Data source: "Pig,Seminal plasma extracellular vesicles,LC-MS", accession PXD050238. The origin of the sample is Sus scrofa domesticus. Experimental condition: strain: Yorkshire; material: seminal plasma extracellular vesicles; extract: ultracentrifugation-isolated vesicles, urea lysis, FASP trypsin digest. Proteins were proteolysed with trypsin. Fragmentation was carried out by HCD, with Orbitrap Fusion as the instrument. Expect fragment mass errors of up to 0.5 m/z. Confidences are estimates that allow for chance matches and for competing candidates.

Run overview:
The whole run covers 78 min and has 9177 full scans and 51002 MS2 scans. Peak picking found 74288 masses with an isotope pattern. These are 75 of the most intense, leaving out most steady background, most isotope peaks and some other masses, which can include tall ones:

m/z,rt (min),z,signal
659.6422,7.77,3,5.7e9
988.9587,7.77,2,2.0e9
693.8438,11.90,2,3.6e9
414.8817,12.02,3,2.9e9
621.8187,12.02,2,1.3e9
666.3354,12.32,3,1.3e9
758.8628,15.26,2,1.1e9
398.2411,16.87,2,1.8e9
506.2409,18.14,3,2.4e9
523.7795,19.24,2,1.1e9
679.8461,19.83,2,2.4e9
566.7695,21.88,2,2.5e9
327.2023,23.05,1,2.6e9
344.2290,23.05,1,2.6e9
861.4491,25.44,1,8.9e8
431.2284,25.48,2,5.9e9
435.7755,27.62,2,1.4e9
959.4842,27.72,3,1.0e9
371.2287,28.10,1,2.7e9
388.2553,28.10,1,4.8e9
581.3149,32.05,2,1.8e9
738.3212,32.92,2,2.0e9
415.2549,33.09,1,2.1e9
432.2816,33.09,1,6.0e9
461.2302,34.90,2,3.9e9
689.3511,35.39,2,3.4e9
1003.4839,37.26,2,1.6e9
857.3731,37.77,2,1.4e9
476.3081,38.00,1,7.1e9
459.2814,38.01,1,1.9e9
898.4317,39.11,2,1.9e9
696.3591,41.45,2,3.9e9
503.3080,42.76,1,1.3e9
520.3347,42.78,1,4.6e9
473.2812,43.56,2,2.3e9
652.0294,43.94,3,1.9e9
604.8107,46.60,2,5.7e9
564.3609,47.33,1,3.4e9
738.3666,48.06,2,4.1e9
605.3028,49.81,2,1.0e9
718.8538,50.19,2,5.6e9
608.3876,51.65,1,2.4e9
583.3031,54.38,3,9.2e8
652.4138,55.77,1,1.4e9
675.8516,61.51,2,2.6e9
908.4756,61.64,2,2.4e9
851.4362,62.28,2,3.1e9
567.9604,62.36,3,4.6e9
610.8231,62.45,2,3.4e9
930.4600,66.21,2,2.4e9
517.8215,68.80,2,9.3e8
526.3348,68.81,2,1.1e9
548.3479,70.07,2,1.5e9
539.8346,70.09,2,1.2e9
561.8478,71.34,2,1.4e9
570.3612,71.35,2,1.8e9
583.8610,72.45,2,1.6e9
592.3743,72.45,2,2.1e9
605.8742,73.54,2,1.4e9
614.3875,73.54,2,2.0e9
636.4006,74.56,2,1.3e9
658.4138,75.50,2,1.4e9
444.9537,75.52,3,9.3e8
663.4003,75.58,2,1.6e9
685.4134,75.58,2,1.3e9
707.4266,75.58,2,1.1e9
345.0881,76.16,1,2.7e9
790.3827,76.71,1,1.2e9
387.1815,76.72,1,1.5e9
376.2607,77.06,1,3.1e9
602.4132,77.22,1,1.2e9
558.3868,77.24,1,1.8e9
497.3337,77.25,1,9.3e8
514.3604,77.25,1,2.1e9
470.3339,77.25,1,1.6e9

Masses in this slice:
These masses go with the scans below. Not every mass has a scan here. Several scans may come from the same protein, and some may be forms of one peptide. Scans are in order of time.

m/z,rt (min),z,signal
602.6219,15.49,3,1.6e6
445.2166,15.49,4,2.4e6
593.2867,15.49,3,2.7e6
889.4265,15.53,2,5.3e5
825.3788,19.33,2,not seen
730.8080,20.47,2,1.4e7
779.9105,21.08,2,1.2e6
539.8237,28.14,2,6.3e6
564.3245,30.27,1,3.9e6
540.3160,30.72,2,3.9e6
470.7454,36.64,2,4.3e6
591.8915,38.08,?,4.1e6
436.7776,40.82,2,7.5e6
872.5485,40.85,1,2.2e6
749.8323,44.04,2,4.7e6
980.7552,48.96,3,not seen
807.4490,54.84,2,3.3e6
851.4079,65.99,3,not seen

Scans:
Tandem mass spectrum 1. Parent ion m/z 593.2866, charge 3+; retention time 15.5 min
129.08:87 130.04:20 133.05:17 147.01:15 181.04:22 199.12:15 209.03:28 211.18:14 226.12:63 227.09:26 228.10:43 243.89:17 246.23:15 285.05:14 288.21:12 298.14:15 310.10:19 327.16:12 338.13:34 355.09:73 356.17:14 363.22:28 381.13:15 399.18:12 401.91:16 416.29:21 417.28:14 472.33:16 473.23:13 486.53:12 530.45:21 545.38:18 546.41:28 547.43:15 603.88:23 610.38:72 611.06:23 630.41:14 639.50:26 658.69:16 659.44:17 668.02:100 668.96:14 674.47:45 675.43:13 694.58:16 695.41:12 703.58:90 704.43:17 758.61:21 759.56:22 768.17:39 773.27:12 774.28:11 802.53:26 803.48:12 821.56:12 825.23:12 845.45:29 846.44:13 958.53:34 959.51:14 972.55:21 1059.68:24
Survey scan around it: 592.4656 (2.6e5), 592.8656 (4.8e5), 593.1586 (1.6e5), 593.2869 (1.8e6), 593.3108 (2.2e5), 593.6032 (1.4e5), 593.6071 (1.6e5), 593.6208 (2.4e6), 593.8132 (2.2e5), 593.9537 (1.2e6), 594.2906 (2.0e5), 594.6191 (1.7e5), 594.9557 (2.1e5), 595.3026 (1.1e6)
Peaks accounted for:
147.01 → y1
416.29 → y3
545.38 → y4
674.47 → y5
338.13 → y5++
802.53 → y6
972.55 → y8
1059.68 → y9
530.45 → y9++
610.38 → y10++
668.02 → y11++
703.58 → y12++
768.17 → y13++
825.23 → y14++
129.08 → y1-H2O
226.12 → b2-H2O
355.09 → b3-H2O
356.17 → b3-H2O iso1
675.43 → y5 iso1
803.48 → y6 iso1
Best hit: ENEADC[Carbamidomethyl]SGLKEELRK
Posterior probability: 99%

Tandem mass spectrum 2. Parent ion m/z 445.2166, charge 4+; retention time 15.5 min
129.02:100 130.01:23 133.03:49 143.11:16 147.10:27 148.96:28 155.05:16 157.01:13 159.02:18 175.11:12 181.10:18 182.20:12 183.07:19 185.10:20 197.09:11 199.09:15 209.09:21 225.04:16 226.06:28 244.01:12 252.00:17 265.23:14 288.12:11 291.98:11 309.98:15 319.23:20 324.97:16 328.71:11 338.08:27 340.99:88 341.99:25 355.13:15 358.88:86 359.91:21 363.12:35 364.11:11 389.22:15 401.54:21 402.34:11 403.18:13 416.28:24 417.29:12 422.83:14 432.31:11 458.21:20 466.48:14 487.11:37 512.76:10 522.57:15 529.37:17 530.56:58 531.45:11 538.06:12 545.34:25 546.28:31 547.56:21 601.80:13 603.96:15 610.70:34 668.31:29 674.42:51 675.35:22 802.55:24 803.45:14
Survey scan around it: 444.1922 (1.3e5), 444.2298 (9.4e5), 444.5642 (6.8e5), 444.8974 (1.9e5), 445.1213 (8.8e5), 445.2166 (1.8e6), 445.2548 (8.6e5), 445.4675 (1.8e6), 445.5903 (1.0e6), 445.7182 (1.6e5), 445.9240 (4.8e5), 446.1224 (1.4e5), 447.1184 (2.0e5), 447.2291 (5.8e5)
The same neutral mass as scan 1, at another charge and at about the same time. Recurring here: that scan's y1, y3, y4, y5, y6, y9++, y10++ and y11++.
Peaks accounted for:
147.10 → y1
416.28 → y3
545.34 → y4
674.42 → y5
802.55 → y6
458.21 → y7++
487.11 → y8++
530.56 → y9++
610.70 → y10++
668.31 → y11++
244.01 → b2
432.31 → b8++
129.02 → y1-H2O
226.06 → b2-H2O
355.13 → b3-H2O
675.35 → y5 iso1
803.45 → y6 iso1
Best hit: ENEADC[Carbamidomethyl]SGLKEELRK
Posterior probability: 99%

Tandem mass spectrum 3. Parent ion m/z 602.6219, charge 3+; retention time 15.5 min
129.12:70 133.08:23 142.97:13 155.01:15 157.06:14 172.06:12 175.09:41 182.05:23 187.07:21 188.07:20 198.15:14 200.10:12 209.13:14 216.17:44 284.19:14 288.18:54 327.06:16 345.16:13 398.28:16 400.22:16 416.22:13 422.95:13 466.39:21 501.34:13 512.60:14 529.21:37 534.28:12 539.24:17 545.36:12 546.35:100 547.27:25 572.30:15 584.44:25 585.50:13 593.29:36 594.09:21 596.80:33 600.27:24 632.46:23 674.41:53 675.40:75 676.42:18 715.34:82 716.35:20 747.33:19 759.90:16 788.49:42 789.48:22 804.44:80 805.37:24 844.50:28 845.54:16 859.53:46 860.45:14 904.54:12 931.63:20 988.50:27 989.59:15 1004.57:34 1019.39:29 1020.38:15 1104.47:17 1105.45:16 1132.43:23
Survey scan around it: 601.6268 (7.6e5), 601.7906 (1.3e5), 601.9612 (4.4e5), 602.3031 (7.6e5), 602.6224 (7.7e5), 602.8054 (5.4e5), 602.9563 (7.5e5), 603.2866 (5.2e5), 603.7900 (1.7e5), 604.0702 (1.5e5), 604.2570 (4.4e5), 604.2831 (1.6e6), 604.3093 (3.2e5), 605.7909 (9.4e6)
Peaks accounted for:
175.09 → y1
288.18 → y2
209.13 → y3++
674.41 → y5
844.50 → y7
422.95 → y7++
931.63 → y8
466.39 → y8++
400.22 → b3
529.21 → b4
600.27 → b5
715.34 → b6
1019.39 → b9
1132.43 → b10
759.90 → b13++
157.06 → y1-H2O
129.12 → a1
572.30 → a5
546.35 → y4 or y9++
596.80 → prec-H2O+++
716.35 → b6 iso1
845.54 → y7 iso1
1020.38 → b9 iso1
Best hit: RENEADC[Carbamidomethyl]SGLKEELR
Posterior probability: 99%

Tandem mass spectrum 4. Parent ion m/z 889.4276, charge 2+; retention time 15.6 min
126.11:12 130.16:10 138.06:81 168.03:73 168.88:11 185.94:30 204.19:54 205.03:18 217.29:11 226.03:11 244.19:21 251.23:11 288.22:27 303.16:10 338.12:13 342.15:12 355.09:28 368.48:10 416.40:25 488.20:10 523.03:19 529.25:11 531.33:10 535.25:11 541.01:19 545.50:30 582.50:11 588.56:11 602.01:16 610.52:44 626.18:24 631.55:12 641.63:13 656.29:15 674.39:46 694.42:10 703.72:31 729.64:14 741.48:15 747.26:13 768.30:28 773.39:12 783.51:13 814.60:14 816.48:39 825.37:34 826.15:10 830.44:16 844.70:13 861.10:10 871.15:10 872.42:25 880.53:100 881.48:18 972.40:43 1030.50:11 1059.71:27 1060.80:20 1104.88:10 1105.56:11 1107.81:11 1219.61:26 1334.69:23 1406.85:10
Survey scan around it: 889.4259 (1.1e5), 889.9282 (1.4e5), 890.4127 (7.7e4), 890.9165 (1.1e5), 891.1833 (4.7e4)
Same neutral mass as scan 1, at another charge and at about the same time. Shared peaks include scan 1's y3, y4, y5, y8, y9, y10++, y12++ and y14++.
Peaks accounted for:
303.16 → y2
416.40 → y3
545.50 → y4
674.39 → y5
972.40 → y8
1059.71 → y9
1219.61 → y10
610.52 → y10++
1334.69 → y11
703.72 → y12++
825.37 → y14++
244.19 → b2
816.48 → b14++
130.16 → y1-NH3
226.03 → b2-H2O
355.09 → b3-H2O
531.33 → a5
880.53 → prec-H2O++
1060.80 → y9 iso1
Best hit: ENEADC[Carbamidomethyl]SGLKEELRK
Posterior probability: 99%

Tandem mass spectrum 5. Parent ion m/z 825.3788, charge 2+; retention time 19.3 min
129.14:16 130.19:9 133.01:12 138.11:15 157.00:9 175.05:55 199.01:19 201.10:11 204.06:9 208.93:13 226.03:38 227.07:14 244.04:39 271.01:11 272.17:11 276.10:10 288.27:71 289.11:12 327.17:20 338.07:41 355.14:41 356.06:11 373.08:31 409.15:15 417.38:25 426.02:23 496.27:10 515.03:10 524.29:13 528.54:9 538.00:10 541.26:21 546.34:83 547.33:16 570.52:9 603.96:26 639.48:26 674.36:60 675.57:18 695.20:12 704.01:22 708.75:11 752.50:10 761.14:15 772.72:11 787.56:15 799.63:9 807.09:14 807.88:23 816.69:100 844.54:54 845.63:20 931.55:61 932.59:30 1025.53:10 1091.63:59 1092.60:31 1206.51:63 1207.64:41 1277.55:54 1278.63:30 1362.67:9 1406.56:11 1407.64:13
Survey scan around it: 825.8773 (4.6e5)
Relative to scan 2, this peptide measures about 128.09 Da lighter. The peaks in common include scan 2's b2. Moved by the same mass, divided by the ion's charge: that scan's y3 to 288.27 (y2 here), y4 to 417.38 (y3 here), y5 to 546.34 (y4 here), y6 to 674.36 (y5 here), y11++ to 603.96 (y10++ here).
Peaks accounted for:
175.05 → y1
288.27 → y2
417.38 → y3
546.34 → y4
674.36 → y5
787.56 → y6
844.54 → y7
931.55 → y8
1091.63 → y9
1206.51 → y10
603.96 → y10++
1277.55 → y11
639.48 → y11++
1406.56 → y12
704.01 → y12++
761.14 → y13++
244.04 → b2
373.08 → b3
1362.67 → b12
157.00 → y1-H2O
226.03 → b2-H2O
355.14 → b3-H2O
426.02 → b4-H2O
541.26 → b5-H2O
816.69 → prec-H2O++
547.33 → y4 iso1
845.63 → y7 iso1
932.59 → y8 iso1
1092.60 → y9 iso1
1207.64 → y10 iso1
1278.63 → y11 iso1
Best hit: ENEADC[Carbamidomethyl]SGLKEELR
Posterior probability: 99%

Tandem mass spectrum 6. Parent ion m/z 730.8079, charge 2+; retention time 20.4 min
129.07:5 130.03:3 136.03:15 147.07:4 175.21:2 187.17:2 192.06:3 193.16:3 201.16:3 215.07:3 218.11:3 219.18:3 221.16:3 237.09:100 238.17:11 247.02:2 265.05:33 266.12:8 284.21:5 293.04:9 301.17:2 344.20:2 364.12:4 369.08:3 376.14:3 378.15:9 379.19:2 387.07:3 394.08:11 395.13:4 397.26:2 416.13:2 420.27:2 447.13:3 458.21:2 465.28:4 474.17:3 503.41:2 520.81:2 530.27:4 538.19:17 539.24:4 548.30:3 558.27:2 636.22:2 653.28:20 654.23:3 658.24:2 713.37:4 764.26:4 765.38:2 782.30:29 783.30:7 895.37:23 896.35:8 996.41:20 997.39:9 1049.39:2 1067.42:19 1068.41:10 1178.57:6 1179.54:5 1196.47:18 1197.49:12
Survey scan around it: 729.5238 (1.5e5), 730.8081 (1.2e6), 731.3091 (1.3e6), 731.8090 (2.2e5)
Peaks accounted for:
147.07 → y1
218.11 → y2
378.15 → y3
538.19 → y4
653.28 → y5
782.30 → y6
895.37 → y7
996.41 → y8
1067.42 → y9
1196.47 → y10
265.05 → b2
394.08 → b3
465.28 → b4
129.07 → y1-H2O
201.16 → y2-NH3
636.22 → y5-NH3
764.26 → y6-H2O
1049.39 → y9-H2O
247.02 → b2-H2O
376.14 → b3-H2O
447.13 → b4-H2O
548.30 → b5-H2O
237.09 → a2
136.03 → imm. Y
379.19 → y3 iso1
395.13 → b3 iso1
539.24 → y4 iso1
654.23 → y5 iso1
765.38 → y6-H2O iso1
783.30 → y6 iso1
896.35 → y7 iso1
997.39 → y8 iso1
1068.41 → y9 iso1
1197.49 → y10 iso1
Best hit: TYEATLEDC[Carbamidomethyl]C[Carbamidomethyl]AK
Posterior probability: 99%

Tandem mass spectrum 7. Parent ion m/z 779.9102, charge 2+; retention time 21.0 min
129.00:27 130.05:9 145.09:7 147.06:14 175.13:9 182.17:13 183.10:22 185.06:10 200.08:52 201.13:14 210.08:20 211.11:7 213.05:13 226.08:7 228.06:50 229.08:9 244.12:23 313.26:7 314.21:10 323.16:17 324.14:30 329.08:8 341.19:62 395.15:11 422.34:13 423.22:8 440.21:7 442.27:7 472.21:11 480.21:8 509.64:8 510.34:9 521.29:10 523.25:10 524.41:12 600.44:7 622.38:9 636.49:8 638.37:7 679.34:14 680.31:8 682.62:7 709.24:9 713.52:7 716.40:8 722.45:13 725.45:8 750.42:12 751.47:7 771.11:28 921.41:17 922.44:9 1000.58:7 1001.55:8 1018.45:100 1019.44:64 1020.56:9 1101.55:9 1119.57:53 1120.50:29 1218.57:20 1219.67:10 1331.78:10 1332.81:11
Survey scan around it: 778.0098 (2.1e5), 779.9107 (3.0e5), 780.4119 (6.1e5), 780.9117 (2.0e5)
Peaks accounted for:
147.06 → y1
521.29 → y5
622.38 → y6
679.34 → y7
750.42 → y8
921.41 → y10
1018.45 → y11
509.64 → y11++
1119.57 → y12
1218.57 → y13
1331.78 → y14
228.06 → b2
341.19 → b3
440.21 → b4
638.37 → b6
129.00 → y1-H2O
1000.58 → y11-H2O
1001.55 → y11-NH3
1101.55 → y12-H2O
210.08 → b2-H2O
323.16 → b3-H2O
324.14 → b3-NH3
422.34 → b4-H2O
523.25 → b5-H2O
524.41 → b5-NH3
200.08 → a2
313.26 → a3
771.11 → prec-H2O++
680.31 → y7 iso1
751.47 → y8 iso1
922.44 → y10 iso1
1019.44 → y11 iso1
1120.50 → y12 iso1
1219.67 → y13 iso1
Best hit: QVLVTPGNAGTASSEK
Posterior probability: 99%

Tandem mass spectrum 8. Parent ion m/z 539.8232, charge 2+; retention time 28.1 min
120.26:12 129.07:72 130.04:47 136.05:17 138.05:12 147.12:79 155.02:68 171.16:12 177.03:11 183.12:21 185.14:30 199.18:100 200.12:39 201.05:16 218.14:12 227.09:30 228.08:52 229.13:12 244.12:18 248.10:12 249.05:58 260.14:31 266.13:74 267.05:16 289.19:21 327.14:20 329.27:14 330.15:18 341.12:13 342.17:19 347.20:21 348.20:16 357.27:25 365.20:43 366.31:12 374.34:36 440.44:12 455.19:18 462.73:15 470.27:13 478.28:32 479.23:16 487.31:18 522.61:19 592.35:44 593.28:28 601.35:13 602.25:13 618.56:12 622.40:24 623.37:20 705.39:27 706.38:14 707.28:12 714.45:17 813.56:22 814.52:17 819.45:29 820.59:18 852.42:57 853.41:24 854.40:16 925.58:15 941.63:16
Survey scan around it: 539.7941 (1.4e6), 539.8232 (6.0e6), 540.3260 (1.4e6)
Peaks accounted for:
147.12 → y1
260.14 → y2
374.34 → y3
487.31 → y4
244.12 → y4++
601.35 → y5
714.45 → y6
813.56 → y7
941.63 → y8
266.13 → b2
365.20 → b3
478.28 → b4
592.35 → b5
705.39 → b6
819.45 → b7
129.07 → y1-H2O
470.27 → y4-NH3
248.10 → b2-H2O
249.05 → b2-NH3
347.20 → b3-H2O
366.31 → b3 iso1
706.38 → b6 iso1
820.59 → b7 iso1
Best hit: HQVININLK
Posterior probability: 99%

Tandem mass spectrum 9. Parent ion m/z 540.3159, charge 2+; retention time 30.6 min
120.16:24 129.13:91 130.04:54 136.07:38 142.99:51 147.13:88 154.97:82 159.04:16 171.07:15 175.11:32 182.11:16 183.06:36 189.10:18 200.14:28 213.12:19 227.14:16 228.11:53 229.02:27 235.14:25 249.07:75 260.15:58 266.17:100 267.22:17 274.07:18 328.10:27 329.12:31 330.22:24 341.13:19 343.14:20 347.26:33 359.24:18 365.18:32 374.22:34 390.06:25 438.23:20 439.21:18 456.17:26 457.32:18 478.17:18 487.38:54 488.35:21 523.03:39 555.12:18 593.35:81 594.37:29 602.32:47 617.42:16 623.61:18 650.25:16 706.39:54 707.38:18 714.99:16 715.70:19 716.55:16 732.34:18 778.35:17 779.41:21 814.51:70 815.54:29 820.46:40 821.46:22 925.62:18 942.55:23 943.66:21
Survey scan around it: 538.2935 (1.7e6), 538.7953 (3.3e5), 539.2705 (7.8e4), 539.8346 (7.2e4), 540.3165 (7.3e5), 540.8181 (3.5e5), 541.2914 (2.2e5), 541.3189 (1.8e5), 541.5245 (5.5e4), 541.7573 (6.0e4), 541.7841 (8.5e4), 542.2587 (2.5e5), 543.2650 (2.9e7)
Compared with scan 8, this peptide measures about 0.99 Da heavier. Recurring here: that scan's b2, b3, b4, y1, y2, y3 and y4.
Peaks accounted for:
147.13 → y1
260.15 → y2
374.22 → y3
487.38 → y4
602.32 → y5
814.51 → y7
942.55 → y8
266.17 → b2
365.18 → b3
478.17 → b4
593.35 → b5
706.39 → b6
820.46 → b7
129.13 → y1-H2O
249.07 → b2-NH3
347.26 → b3-H2O
488.35 → y4 iso1
594.37 → b5 iso1
707.38 → b6 iso1
815.54 → y7 iso1
821.46 → b7 iso1
Best hit: HQVIN[Deamidated]INLK
Posterior probability: 98%

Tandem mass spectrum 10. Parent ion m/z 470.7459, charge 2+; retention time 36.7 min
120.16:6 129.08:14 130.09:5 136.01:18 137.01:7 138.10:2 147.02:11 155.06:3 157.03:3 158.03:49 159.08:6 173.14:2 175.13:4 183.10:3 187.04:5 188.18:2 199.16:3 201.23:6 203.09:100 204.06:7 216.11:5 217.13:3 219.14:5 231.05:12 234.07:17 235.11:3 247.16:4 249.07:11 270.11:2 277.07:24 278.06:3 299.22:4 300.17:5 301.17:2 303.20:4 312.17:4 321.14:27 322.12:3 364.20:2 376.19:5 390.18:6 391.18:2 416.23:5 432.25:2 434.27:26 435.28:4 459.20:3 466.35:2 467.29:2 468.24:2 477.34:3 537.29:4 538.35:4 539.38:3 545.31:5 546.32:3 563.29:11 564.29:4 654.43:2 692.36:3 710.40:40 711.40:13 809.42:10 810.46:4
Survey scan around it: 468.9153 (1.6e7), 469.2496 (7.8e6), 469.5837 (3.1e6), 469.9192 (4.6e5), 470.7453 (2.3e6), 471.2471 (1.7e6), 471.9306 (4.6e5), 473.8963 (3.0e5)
Peaks accounted for:
147.02 → y1
234.07 → y2
321.14 → y3
434.27 → y4
563.29 → y5
710.40 → y6
809.42 → y7
231.05 → b2
129.08 → y1-H2O
216.11 → y2-H2O
303.20 → y3-H2O
416.23 → y4-H2O
545.31 → y5-H2O
692.36 → y6-H2O
203.09 → a2
120.16 → imm. F
435.28 → y4 iso1
564.29 → y5 iso1
711.40 → y6 iso1
810.46 → y7 iso1
Best hit: MVFELSSK
Posterior probability: 99%

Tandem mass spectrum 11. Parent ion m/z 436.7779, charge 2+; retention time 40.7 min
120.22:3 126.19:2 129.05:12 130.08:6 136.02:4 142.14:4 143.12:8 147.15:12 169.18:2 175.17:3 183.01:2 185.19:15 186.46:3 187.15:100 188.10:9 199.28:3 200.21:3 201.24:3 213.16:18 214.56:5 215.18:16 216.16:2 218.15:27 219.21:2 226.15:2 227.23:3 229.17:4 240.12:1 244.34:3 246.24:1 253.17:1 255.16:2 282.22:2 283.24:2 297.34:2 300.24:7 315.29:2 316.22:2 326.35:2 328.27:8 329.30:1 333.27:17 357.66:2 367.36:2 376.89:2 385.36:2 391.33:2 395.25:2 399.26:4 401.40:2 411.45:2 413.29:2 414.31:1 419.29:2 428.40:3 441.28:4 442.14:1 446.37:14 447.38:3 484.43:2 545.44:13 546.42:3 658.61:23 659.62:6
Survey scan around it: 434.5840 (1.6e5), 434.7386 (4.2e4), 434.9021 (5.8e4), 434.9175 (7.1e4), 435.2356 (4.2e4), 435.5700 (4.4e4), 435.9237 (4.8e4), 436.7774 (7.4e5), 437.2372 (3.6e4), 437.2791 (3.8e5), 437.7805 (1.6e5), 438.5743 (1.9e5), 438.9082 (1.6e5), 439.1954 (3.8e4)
Peaks accounted for:
147.15 → y1
218.15 → y2
333.27 → y3
446.37 → y4
545.44 → y5
658.61 → y6
215.18 → b2
328.27 → b3
200.21 → y2-H2O
315.29 → y3-H2O
187.15 → a2
300.24 → a3
447.38 → y4 iso1
546.42 → y5 iso1
659.62 → y6 iso1
Best hit: TLLVLN[Deamidated]AK
Posterior probability: 98%

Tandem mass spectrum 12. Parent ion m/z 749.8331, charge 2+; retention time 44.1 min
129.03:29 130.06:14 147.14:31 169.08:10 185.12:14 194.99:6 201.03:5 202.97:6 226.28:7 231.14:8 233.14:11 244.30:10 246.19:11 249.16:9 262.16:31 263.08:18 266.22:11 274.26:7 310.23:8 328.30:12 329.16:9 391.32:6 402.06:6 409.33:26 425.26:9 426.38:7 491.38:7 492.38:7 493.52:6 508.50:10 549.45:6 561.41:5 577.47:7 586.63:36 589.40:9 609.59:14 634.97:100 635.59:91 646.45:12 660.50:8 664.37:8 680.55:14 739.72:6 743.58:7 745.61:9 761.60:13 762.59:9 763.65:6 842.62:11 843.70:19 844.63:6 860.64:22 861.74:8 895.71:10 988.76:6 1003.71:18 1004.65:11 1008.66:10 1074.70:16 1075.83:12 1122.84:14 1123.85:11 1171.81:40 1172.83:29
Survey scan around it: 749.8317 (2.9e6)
Peaks accounted for:
147.14 → y1
262.16 → y2
409.33 → y3
508.50 → y4
609.59 → y5
680.55 → y6
843.70 → y7
1003.71 → y8
1074.70 → y9
1171.81 → y10
586.63 → y10++
634.97 → y11++
231.14 → b2
328.30 → b3
425.26 → b4
244.30 → y2-H2O
391.32 → y3-H2O
491.38 → y4-NH3
577.47 → y10-H2O++
310.23 → b3-H2O
844.63 → y7 iso1
1004.65 → y8 iso1
1075.83 → y9 iso1
1172.83 → y10 iso1
Best hit: DDPPAC[Carbamidomethyl]YATVFDK
Posterior probability: 99%

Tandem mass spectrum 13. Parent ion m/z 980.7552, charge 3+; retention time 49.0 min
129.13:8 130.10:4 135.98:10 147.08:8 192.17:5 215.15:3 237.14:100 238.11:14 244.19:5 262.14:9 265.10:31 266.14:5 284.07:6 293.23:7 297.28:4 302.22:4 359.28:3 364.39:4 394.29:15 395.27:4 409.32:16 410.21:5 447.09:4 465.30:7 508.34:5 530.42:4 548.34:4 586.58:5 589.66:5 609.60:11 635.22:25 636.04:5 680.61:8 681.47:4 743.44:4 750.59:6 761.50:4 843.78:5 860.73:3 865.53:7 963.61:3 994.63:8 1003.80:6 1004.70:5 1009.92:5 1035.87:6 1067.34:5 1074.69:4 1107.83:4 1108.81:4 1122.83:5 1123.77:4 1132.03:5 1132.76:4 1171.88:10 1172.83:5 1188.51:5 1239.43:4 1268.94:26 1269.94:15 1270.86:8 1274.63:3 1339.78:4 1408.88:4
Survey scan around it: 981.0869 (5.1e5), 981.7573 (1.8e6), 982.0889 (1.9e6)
Compared with scan 12, this peptide measures about 1441.59 Da heavier. Shared peaks include that scan's y3, y4, y5, y6, y9, y10, y10++ and y11++.
Peaks accounted for:
147.08 → y1
262.14 → y2
409.32 → y3
508.34 → y4
609.60 → y5
680.61 → y6
1074.69 → y9
1171.88 → y10
586.58 → y10++
1268.94 → y11
635.22 → y11++
1067.34 → y18++
265.10 → b2
394.29 → b3
465.30 → b4
244.19 → y2-H2O
548.34 → b5-H2O
237.14 → a2
135.98 → imm. Y
395.27 → b3 iso1
410.21 → y3 iso1
681.47 → y6 iso1
1172.83 → y10 iso1
1269.94 → y11 iso1
Best hit: TYEATLEDC[Carbamidomethyl]C[Carbamidomethyl]AKDDPPAC[Carbamidomethyl]YATVFDK
Posterior probability: 99%

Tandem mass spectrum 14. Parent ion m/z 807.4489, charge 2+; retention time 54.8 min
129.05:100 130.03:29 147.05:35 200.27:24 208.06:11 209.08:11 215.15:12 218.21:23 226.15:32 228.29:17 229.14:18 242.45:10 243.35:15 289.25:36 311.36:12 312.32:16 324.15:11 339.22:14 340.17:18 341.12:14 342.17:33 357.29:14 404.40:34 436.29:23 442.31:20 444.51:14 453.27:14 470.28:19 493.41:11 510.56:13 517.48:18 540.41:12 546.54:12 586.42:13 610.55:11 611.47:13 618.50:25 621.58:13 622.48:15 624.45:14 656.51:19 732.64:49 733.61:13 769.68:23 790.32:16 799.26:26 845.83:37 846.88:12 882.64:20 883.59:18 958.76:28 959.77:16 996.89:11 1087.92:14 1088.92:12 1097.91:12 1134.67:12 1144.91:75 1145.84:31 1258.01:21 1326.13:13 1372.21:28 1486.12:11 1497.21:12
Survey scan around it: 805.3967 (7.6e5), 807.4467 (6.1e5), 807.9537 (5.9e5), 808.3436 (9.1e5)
Peaks accounted for: none made
Best hit: no confident match

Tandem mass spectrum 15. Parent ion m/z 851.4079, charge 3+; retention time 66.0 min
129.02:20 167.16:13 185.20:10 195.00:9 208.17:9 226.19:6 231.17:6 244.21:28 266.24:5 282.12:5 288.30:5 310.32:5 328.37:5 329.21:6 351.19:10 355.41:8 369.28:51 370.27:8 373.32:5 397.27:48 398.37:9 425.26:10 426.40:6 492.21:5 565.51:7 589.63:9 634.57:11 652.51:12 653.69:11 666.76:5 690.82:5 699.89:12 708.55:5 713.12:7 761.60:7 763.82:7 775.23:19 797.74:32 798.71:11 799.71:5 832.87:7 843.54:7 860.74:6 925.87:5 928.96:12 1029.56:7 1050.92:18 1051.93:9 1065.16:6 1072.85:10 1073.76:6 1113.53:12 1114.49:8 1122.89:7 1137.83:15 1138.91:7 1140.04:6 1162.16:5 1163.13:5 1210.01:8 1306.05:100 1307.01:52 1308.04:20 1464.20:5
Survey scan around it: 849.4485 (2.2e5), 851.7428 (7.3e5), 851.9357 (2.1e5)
Against scan 12, this peptide measures about 1053.55 Da heavier. The peaks in common include that scan's b2, b3 and b4. Moved by the same mass, divided by the ion's charge: scan 12's y10++ to 1113.53 (y19++ here).
Peaks accounted for:
244.21 → y2
373.32 → y3
351.19 → y6++
797.74 → y7
1072.85 → y9
1113.53 → y19++
231.17 → b2
328.37 → b3
425.26 → b4
226.19 → y2-H2O
355.41 → y3-H2O
310.32 → b3-H2O
397.27 → a4
798.71 → y7 iso1
1073.76 → y9 iso1
Best hit: DDPPAC[Carbamidomethyl]YATVFDKFQPLVDEPK
Posterior probability: 90%

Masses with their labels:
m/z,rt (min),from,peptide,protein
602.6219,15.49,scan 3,RENEADC[Carbamidomethyl]SGLKEELR,GSTO1
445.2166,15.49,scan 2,ENEADC[Carbamidomethyl]SGLKEELRK,GSTO1
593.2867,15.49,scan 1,ENEADC[Carbamidomethyl]SGLKEELRK,GSTO1
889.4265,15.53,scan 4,ENEADC[Carbamidomethyl]SGLKEELRK,GSTO1
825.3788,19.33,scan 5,ENEADC[Carbamidomethyl]SGLKEELR,GSTO1
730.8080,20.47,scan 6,TYEATLEDC[Carbamidomethyl]C[Carbamidomethyl]AK,a variant or close relative of ALB
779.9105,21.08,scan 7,QVLVTPGNAGTASSEK,Trifunctional purine biosynthetic protein adenosine-3 (A0A480JW12)
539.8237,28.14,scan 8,HQVININLK,GSTO1
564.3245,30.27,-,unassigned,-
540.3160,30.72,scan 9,HQVIN[Deamidated]INLK,GSTO1
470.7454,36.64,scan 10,MVFELSSK,GSTO1
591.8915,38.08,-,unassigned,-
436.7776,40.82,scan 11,TLLVLN[Deamidated]AK,GSTO1
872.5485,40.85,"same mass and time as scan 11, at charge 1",TLLVLN[Deamidated]AK,GSTO1
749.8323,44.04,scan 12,DDPPAC[Carbamidomethyl]YATVFDK,a variant or close relative of ALB
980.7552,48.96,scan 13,TYEATLEDC[Carbamidomethyl]C[Carbamidomethyl]AKDDPPAC[Carbamidomethyl]YATVFDK,a variant or close relative of ALB
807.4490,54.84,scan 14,unassigned,-
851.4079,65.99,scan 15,DDPPAC[Carbamidomethyl]YATVFDKFQPLVDEPK,a variant or close relative of ALB

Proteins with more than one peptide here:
- Scans 1, 2, 3, 4, 5, 8, 9, 10 and 11: 6 peptides of Glutathione S-transferase omega-1 (GSTO1, Q9N1F5). These scans cover residues 38-45, 49-57, 115-122 and 133-148 of its 241 residues.
- Scans 6, 12, 13 and 15: 4 peptides of Albumin (ALB, P08835) or of its close relatives.